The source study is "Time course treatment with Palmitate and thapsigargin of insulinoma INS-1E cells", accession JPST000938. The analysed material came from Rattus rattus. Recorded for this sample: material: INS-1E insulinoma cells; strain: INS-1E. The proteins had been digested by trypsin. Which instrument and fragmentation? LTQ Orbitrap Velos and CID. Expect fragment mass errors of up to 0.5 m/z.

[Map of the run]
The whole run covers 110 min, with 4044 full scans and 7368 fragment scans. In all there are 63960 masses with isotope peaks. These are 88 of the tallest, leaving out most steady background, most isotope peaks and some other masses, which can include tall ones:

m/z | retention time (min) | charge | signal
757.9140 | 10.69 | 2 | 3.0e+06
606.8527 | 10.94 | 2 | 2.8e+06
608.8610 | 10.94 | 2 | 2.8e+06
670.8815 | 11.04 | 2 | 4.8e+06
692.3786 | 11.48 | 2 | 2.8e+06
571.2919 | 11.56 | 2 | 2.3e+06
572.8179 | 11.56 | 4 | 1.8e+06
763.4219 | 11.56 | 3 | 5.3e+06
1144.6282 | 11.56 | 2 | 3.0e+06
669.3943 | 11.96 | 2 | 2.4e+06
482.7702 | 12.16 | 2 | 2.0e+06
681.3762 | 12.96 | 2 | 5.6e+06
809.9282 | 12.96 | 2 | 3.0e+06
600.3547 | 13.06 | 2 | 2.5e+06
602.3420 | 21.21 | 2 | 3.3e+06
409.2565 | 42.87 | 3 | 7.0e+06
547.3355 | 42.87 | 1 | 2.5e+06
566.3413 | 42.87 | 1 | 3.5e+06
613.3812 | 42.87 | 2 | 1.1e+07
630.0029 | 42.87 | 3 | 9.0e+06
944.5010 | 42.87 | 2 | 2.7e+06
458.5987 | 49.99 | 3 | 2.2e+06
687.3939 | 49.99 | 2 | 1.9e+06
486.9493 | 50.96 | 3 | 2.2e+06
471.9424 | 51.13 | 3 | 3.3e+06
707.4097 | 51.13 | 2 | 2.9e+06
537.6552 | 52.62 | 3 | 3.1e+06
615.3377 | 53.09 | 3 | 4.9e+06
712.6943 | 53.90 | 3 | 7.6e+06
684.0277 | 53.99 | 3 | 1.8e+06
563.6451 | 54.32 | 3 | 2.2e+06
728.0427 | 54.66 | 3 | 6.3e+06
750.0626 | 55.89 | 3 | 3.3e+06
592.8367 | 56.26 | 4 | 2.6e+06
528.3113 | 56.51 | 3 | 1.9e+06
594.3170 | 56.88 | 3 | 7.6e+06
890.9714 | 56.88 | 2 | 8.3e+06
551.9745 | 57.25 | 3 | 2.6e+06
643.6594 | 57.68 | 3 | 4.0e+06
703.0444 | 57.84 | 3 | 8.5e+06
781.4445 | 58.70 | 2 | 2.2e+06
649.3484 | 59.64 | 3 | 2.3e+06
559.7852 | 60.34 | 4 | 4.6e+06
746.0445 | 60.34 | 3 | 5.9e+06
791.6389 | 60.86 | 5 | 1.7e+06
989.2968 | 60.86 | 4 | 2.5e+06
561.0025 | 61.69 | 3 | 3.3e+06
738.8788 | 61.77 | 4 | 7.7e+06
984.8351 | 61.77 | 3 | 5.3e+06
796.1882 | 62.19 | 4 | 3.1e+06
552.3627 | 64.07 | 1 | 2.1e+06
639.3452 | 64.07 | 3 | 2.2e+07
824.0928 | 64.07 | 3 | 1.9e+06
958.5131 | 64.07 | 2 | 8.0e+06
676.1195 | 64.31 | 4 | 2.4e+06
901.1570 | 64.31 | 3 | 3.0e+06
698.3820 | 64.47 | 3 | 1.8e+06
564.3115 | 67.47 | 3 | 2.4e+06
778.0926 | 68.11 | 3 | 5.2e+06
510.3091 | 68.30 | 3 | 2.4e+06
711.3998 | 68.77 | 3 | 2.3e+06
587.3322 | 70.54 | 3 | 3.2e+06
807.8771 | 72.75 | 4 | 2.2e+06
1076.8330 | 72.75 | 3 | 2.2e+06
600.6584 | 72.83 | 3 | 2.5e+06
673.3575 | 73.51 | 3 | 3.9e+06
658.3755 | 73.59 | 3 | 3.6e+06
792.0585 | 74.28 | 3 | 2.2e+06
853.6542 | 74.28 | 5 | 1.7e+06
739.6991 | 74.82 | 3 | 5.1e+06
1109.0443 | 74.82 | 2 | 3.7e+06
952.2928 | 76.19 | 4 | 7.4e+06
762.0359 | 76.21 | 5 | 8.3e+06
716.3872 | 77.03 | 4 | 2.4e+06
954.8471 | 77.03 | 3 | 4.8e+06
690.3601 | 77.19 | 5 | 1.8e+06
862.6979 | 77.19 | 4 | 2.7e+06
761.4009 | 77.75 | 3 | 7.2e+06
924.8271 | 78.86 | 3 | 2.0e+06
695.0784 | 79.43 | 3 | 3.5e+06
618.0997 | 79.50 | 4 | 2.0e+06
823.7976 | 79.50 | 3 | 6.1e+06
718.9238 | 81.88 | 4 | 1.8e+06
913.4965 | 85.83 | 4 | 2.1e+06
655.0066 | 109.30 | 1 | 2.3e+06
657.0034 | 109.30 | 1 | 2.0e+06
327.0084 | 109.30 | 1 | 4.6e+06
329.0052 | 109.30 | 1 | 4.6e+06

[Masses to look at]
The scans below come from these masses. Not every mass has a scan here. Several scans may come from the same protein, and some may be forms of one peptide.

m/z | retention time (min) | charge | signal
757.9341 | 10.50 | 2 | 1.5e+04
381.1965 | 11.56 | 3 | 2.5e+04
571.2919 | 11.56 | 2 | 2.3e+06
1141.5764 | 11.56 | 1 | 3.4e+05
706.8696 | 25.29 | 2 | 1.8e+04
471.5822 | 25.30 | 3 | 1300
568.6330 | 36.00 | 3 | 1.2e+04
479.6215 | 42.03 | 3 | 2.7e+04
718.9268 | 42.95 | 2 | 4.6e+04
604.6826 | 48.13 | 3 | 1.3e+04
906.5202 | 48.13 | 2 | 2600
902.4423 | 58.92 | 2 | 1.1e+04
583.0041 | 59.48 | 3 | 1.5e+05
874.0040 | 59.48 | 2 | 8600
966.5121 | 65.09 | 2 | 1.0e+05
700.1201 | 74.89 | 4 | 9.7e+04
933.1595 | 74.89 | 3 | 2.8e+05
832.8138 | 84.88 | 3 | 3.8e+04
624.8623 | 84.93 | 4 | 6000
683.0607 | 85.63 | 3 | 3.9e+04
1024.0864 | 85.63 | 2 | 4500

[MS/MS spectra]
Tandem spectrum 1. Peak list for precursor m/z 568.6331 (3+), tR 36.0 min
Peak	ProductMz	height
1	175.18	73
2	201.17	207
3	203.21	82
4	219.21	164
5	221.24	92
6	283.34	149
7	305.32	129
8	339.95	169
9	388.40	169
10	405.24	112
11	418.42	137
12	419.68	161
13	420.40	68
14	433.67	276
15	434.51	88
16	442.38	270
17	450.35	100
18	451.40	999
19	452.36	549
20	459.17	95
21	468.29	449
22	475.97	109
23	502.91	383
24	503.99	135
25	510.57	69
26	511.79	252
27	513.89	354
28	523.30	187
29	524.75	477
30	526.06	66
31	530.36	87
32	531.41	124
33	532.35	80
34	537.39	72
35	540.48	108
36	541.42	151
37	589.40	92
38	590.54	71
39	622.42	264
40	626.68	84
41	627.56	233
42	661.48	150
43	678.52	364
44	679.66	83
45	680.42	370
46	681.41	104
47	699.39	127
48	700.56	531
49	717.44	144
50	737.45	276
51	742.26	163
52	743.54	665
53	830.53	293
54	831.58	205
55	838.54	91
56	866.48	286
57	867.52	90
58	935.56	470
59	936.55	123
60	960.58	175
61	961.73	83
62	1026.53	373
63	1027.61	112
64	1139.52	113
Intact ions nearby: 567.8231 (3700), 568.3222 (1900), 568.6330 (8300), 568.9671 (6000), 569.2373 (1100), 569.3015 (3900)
Peak identities: y(2)++ 283.34; y(3)++ 339.95; y(4)++ 419.68; y(1) 451.40; b(6)++ 513.89; a(2) 523.30; b(3) 622.42; b(8)++ 627.56; y(3)-NH3 661.48; y(3) 678.52; y(3) iso1 679.66; b(4) 737.45; y(4) 838.54; b(5) 866.48; b(5) iso1 867.52; b(6) 1026.53; b(6) iso1 1027.61; b(7) 1139.52
Likeliest peptide: (+304.21)-M(+15.99)VADEC(+57.02)LNK(+304.21) [0.99]
From: Huntingtin (Htt, P51111, Rattus norvegicus)

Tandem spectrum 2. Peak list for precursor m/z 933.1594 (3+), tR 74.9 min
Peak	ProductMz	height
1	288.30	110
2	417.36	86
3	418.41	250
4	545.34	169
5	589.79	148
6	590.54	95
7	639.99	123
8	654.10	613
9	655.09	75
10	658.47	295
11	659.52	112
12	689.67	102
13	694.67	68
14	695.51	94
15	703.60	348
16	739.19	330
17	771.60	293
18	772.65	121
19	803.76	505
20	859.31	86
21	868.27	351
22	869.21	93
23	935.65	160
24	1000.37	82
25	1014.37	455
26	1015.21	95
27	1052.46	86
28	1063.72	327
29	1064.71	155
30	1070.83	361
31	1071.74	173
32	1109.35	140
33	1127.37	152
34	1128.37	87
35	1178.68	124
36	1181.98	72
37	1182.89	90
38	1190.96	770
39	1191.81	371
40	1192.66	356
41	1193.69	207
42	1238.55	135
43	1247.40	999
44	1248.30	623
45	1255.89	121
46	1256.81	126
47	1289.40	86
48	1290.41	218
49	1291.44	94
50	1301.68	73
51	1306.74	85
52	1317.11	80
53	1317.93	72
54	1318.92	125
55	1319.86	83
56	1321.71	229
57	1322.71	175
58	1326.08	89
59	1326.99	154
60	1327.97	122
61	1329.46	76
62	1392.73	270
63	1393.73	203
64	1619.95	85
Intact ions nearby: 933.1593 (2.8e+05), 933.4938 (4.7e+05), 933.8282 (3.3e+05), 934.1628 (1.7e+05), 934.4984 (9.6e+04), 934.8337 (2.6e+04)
Peak identities: y(2) 288.30; y(3) 417.36; b(1) 418.41; y(4) 545.34; b(7)++ 589.79; b(8)++ 654.10; y(5) 658.47; y(5) iso1 659.52; b(9)-H2O++ 694.67; b(3) 695.51; b(9)++ 703.60; b(10)++ 739.19; y(6) 771.60; y(6) iso1 772.65; b(11)++ 803.76; b(12)++ 868.27; b(5)-NH3 935.65; b(14)++ 1014.37; y(17)++ 1052.46; y(8) 1063.72; y(8) iso1 1064.71; b(15)++ 1070.83; y(18)++ 1109.35; b(16)++ 1127.37; b(7) 1178.68; y(19)++ or b(17)++ 1190.96; y(9) 1192.66; y(9) iso1 1193.69; b(18)++ 1255.89; b(8) 1306.74; y(10) 1321.71; y(10) iso1 1322.71; y(11) 1392.73; y(11) iso1 1393.73; y(13) 1619.95
Likeliest peptide: (+304.21)-LYNRTPEQVAEEEYLLQELR [0.99]
From: DNA methyltransferase 1-associated protein 1 (Dmap1, F7FQE3, Rattus norvegicus)

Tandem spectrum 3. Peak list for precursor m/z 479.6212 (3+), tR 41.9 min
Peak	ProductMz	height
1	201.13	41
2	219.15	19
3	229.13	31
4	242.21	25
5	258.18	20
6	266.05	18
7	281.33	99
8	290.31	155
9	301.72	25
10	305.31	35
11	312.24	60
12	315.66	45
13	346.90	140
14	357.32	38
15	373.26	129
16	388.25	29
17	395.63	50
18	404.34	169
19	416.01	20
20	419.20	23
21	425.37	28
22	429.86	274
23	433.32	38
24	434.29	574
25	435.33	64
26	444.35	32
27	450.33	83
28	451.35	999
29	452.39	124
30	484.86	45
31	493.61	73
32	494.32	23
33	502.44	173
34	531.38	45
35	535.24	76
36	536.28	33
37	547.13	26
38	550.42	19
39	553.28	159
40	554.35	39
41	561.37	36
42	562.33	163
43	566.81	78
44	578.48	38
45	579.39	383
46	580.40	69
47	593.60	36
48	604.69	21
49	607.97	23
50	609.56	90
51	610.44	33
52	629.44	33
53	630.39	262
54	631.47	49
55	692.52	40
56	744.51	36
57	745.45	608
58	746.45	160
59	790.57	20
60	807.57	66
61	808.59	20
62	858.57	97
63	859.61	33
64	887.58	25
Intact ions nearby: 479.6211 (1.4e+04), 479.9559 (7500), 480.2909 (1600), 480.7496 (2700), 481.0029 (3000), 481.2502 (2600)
Peak identities: y(2)++ 290.31; y(3)++ 346.90; b(4)++ 373.26; y(4)++ 404.34; b(5)++ 429.86; y(1)-H2O 433.32; b(1) 434.29; b(1) iso1 435.33; y(1) 451.35; y(1) iso1 452.39; y(6)++ 502.44; b(2) 531.38; y(2)-H2O 561.37; y(2)-NH3 562.33; y(2) 579.39; y(2) iso1 580.40; b(3) 630.39; b(3) iso1 631.47; y(3) 692.52; b(4) 745.45; b(4) iso1 746.45; y(4) 807.57; y(4) iso1 808.59; b(5) 858.57; b(5) iso1 859.61
Likeliest peptide: (+304.21)-EPVDLQK(+304.21) [0.99]
From: Zinc finger protein 148 (Znf148, Q62806, Rattus norvegicus)

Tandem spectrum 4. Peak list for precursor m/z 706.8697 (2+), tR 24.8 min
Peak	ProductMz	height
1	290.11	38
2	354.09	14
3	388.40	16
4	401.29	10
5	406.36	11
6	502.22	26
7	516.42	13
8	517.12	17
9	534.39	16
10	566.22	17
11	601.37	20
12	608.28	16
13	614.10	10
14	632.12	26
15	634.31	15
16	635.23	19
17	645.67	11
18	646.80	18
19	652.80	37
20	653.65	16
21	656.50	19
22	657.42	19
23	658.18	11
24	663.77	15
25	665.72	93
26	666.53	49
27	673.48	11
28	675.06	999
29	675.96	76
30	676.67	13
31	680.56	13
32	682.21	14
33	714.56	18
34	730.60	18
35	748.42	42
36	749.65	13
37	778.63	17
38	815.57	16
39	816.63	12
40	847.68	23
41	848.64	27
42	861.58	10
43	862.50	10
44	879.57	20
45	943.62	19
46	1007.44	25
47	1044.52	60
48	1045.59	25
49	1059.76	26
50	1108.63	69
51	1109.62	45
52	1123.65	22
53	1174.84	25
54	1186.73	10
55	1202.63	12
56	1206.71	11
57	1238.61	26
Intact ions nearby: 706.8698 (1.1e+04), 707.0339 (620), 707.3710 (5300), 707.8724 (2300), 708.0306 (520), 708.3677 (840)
Peak identities: y(2) 290.11; y(5) 665.72; y(5) iso1 666.53; b(4) 748.42; b(5) 847.68; y(8) 1007.44; b(7) 1123.65; b(8) 1238.61
Likeliest peptide: (+304.21)-TQTLVM(+15.99)EDR [0.99]
From: Metabotropic glycine receptor (Gpr158, D4A6L0, Rattus norvegicus)

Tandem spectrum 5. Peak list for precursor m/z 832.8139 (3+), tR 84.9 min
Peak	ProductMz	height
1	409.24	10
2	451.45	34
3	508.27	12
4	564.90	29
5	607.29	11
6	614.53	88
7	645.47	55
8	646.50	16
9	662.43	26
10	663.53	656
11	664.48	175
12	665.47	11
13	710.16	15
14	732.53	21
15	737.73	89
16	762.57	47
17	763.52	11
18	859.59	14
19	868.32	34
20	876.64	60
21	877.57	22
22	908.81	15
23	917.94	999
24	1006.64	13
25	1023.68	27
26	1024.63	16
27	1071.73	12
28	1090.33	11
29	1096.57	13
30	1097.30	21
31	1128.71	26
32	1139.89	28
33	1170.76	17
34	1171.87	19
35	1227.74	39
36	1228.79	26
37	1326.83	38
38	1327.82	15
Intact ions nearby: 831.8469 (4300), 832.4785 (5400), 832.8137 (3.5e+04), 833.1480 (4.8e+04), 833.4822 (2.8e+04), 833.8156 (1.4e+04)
Peak identities: y(1) 451.45; b(8)++ 564.90; b(9)++ 614.53; y(3) 663.53; y(3) iso1 664.48; b(4) 732.53; b(11)++ 737.73; y(4) 762.57; y(4) iso1 763.52; b(13)++ 868.32; y(5) 876.64; y(5) iso1 877.57; b(14)++ 917.94; y(6) 1023.68; y(6) iso1 1024.63; b(7) 1071.73; b(8) 1128.71; y(7) 1170.76; b(9) 1227.74; b(9) iso1 1228.79; b(10) 1326.83; b(10) iso1 1327.82
Likeliest peptide: (+304.21)-NLISPELGVVFFNVPDK(+304.21) [0.99]
From: Microtubule-associated protein 1A (Map1a, P34926, Rattus norvegicus)

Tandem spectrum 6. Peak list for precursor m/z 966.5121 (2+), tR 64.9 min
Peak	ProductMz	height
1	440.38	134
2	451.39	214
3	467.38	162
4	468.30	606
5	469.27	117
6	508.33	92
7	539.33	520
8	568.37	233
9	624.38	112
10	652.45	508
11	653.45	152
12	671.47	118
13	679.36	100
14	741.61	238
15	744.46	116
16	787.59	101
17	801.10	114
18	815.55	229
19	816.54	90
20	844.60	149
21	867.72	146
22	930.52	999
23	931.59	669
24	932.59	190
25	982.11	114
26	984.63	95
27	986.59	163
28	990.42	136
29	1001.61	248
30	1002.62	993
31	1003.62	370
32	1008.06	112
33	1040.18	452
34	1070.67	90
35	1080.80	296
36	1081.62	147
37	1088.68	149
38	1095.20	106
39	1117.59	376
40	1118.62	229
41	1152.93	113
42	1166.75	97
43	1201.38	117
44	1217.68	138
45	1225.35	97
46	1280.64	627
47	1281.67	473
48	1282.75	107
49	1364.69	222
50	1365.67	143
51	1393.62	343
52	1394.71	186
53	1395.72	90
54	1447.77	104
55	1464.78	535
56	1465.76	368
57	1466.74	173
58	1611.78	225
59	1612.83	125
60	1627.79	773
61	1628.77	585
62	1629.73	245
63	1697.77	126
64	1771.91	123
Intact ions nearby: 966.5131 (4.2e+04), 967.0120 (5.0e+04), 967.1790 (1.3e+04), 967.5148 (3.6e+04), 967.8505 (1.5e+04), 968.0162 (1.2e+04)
Peak identities: no ion series assigned
Likeliest peptide: no peptide assigned

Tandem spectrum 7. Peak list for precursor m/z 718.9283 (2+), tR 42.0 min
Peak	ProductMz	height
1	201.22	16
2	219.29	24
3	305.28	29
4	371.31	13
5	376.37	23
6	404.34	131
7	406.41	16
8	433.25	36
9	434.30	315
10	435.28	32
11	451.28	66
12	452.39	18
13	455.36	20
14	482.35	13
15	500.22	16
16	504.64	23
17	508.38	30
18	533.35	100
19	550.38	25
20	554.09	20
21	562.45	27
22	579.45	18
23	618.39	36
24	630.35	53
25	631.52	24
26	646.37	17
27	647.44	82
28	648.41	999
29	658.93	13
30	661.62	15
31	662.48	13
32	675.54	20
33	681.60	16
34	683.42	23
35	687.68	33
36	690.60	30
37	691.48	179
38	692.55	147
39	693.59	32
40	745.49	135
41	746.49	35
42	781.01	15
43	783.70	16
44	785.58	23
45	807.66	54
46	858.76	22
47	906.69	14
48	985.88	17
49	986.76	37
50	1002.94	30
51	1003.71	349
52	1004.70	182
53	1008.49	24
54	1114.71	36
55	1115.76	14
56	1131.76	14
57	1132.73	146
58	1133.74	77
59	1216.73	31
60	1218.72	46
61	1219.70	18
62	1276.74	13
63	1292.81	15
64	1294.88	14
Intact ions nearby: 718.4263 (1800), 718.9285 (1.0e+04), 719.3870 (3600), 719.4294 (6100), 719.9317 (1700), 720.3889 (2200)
Same neutral mass as scan 3, at another charge and at about the same time. The peaks in common include scan 3's b(1), b(3), b(4), b(5), y(1), y(4) and y(4)++.
Peak identities: y(4)++ 404.34; y(1)-H2O 433.25; b(1) 434.30; b(1) iso1 435.28; y(1) 451.28; y(1) iso1 452.39; y(2)-NH3 562.45; b(3) 630.35; b(3) iso1 631.52; b(4) 745.49; b(4) iso1 746.49; y(4) 807.66; b(5) 858.76; y(6) 1003.71; y(6) iso1 1004.70
Likeliest peptide: (+304.21)-EPVDLQK(+304.21) [0.99]
From: Zinc finger protein 148 (Znf148, Q62806, Rattus norvegicus)

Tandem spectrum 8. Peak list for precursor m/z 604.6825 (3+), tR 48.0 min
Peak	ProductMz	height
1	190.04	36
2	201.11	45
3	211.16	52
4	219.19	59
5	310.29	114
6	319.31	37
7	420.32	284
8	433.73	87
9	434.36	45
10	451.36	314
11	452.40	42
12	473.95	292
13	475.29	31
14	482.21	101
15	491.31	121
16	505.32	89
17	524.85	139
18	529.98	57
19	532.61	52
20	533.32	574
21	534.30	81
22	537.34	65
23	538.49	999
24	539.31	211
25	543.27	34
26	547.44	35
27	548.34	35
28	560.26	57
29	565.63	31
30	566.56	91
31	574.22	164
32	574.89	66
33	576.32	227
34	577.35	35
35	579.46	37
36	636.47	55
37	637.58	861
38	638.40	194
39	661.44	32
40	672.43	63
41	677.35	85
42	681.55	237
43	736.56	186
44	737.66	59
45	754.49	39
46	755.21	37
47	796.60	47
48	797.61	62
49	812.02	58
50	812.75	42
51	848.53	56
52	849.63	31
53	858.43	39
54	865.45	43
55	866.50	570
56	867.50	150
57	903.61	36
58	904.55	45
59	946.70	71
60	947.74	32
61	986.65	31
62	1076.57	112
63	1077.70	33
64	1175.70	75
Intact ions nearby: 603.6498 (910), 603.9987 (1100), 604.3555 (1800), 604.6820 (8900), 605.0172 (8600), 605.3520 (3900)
Peak identities: b(1) 190.04; b(4)++ 433.73; y(1) 451.36; y(1) iso1 452.40; y(6)++ or b(5)-NH3++ 473.95; b(5)++ 482.21; y(2) 538.49; y(2) iso1 539.31; y(3) 637.58; y(3) iso1 638.40; b(9)-H2O++ 672.43; y(4) 736.56; y(4) iso1 737.66; y(9)++ 812.02; b(4)-H2O 848.53; b(4) 866.50; b(4) iso1 867.50; y(6) 946.70; y(6) iso1 947.74; b(6) 1076.57; b(6) iso1 1077.70; b(7) 1175.70
Likeliest peptide: (+42.01)-M(+15.99)EDK(+304.21)PLVVSK(+304.21) [0.99]
From: RCG42703, isoform CRA_a (Psmg3, A6K1T8, Rattus norvegicus)

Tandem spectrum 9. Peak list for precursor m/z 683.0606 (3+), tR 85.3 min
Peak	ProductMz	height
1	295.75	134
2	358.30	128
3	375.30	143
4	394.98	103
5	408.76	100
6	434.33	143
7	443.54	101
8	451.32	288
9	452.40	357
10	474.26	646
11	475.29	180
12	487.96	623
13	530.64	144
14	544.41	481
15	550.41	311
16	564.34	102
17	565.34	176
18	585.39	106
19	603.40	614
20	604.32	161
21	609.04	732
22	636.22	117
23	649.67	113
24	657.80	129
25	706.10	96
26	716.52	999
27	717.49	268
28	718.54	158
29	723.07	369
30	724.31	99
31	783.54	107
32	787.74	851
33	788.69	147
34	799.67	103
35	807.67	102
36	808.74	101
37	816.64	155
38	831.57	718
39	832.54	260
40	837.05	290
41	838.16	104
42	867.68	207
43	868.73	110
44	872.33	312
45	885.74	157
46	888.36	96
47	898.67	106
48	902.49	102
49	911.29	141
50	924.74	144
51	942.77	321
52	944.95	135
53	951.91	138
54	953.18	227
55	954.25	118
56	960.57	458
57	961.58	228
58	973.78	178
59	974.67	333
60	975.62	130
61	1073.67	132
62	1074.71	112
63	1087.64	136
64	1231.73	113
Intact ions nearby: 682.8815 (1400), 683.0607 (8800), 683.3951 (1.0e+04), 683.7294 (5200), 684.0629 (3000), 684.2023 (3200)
Peak identities: b(2)++ 295.75; y(3)-NH3 358.30; y(3) 375.30; b(4)++ 408.76; b(1) 434.33; b(5)++ 452.40; y(4) 474.26; y(4) iso1 475.29; b(6)++ 487.96; b(7)++ 544.41; y(5)-H2O 585.39; y(5) 603.40; y(5) iso1 604.32; b(8)++ 609.04; y(6) 716.52; y(6) iso1 717.49; b(10)++ 723.07; b(11)++ 787.74; y(14)++ 807.67; b(4) 816.64; y(7) 831.57; y(7) iso1 832.54; b(12)++ 837.05; y(8) 960.57; y(8) iso1 961.58; b(6) 974.67; b(6) iso1 975.62; y(9) 1073.67; y(9) iso1 1074.71; b(7) 1087.64; y(11) 1231.73
Likeliest peptide: (+304.21)-ERLLSALEDLEVLSR [0.99]
From: Mediator of RNA polymerase II transcription subunit 4 (Med4, Q561Q8, Rattus norvegicus)

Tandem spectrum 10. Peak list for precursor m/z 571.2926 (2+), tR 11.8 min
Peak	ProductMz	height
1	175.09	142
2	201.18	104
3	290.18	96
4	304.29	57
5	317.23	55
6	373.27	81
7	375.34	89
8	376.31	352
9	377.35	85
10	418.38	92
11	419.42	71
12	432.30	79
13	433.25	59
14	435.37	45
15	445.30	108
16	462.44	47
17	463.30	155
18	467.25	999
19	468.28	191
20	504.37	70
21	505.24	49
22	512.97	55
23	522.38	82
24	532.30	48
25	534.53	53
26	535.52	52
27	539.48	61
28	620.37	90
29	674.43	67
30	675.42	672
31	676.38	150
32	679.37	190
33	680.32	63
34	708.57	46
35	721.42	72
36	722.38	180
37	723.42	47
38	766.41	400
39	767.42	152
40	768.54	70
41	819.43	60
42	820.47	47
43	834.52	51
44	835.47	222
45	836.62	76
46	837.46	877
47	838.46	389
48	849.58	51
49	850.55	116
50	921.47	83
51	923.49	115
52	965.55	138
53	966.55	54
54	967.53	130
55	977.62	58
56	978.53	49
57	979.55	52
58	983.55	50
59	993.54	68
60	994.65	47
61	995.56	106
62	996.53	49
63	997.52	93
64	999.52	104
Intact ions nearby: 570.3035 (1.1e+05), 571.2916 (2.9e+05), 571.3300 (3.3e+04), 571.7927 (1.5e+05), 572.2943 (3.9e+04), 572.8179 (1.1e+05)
Peak identities: y(1) 175.09; y(2) 304.29; b(1) 376.31; b(1) iso1 377.35; a(2) 435.37; b(2)-H2O 445.30; b(2) 463.30; y(3) 467.25; y(3) iso1 468.28; a(3) 532.30; b(4) 675.42; b(4) iso1 676.38; y(5) 679.37; y(5) iso1 680.32; y(6) 766.41; y(6) iso1 767.42; b(6) 967.53
Likeliest peptide: (+304.21)-ASPDYER [0.90]
From: Aldehyde dehydrogenase family 3 member A2 (Aldh3a2, P30839, Rattus norvegicus)

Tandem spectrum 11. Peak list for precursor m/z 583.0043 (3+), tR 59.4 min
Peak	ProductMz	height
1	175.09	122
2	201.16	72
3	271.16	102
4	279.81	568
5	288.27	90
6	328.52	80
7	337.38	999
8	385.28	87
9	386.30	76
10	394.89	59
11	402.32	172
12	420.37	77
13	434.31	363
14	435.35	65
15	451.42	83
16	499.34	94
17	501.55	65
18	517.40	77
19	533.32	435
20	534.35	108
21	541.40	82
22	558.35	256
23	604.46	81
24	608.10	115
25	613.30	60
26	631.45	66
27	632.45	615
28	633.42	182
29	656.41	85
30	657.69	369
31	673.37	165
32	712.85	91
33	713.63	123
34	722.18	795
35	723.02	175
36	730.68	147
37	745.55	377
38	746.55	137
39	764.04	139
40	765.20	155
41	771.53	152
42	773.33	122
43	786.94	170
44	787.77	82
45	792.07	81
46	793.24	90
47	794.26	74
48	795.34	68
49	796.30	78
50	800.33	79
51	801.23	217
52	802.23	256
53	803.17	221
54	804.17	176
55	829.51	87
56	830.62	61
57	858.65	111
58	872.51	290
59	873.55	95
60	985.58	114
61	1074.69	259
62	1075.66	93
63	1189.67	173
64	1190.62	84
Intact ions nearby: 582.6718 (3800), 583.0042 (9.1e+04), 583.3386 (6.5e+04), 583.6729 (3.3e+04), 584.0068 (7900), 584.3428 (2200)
Peak identities: y(1) 175.09; y(4)++ 279.81; y(2) 288.27; y(5)++ 337.38; y(3)-NH3 385.28; y(6)++ 394.89; y(3) 402.32; b(1) 434.31; b(1) iso1 435.35; b(2) 533.32; b(2) iso1 534.35; y(4)-NH3 541.40; y(4) 558.35; a(3) 604.46; y(10)++ 608.10; b(3) 632.45; b(3) iso1 633.42; y(5)-NH3 656.41; y(11)++ 657.69; y(5) or b(9)++ 673.37; b(10)++ 730.68; b(4) 745.55; b(4) iso1 746.55; b(11)++ 786.94; b(5) 858.65; y(7)-NH3 872.51; y(7)-NH3 iso1 873.55; y(8)-NH3 985.58; b(7) 1074.69; b(7) iso1 1075.66; b(8) 1189.67; b(8) iso1 1190.62
Likeliest peptide: (+304.21)-EVVLLTDDRNLR [0.99]
From: Telomerase-binding protein EST1A (Smg6, A6HGP2, Rattus norvegicus)

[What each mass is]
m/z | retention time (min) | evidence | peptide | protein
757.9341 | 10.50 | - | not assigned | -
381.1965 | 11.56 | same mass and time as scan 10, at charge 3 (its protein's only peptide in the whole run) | (+304.21)-ASPDYER | Aldh3a2 (rests on one peptide)
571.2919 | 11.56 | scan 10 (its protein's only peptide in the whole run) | (+304.21)-ASPDYER | Aldh3a2 (rests on one peptide)
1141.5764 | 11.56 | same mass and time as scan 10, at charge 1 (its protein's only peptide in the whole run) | (+304.21)-ASPDYER | Aldh3a2 (rests on one peptide)
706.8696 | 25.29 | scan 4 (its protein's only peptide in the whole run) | (+304.21)-TQTLVM(+15.99)EDR | Gpr158 (rests on one peptide)
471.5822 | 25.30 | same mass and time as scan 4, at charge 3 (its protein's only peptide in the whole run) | (+304.21)-TQTLVM(+15.99)EDR | Gpr158 (rests on one peptide)
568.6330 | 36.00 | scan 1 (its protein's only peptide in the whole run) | (+304.21)-M(+15.99)VADEC(+57.02)LNK(+304.21) | Htt (rests on one peptide)
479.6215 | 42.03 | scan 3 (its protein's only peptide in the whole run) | (+304.21)-EPVDLQK(+304.21) | Znf148 (rests on one peptide)
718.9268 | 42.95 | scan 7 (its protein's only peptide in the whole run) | (+304.21)-EPVDLQK(+304.21) | Znf148 (rests on one peptide)
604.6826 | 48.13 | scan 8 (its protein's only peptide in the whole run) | (+42.01)-M(+15.99)EDK(+304.21)PLVVSK(+304.21) | Psmg3 (rests on one peptide)
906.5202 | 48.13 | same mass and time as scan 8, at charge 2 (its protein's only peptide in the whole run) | (+42.01)-M(+15.99)EDK(+304.21)PLVVSK(+304.21) | Psmg3 (rests on one peptide)
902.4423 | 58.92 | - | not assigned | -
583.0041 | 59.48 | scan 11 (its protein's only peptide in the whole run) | (+304.21)-EVVLLTDDRNLR | Smg6 (rests on one peptide)
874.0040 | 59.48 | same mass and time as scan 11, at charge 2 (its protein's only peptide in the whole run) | (+304.21)-EVVLLTDDRNLR | Smg6 (rests on one peptide)
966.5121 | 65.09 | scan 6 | not assigned | -
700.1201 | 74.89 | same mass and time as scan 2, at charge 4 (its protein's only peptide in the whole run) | (+304.21)-LYNRTPEQVAEEEYLLQELR | Dmap1 (rests on one peptide)
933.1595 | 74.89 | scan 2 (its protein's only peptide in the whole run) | (+304.21)-LYNRTPEQVAEEEYLLQELR | Dmap1 (rests on one peptide)
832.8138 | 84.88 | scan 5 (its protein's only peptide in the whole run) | (+304.21)-NLISPELGVVFFNVPDK(+304.21) | Map1a (rests on one peptide)
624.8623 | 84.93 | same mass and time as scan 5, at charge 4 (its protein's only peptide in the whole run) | (+304.21)-NLISPELGVVFFNVPDK(+304.21) | Map1a (rests on one peptide)
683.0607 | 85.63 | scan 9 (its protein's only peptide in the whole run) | (+304.21)-ERLLSALEDLEVLSR | Med4 (rests on one peptide)
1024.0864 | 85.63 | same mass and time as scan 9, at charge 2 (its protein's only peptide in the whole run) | (+304.21)-ERLLSALEDLEVLSR | Med4 (rests on one peptide)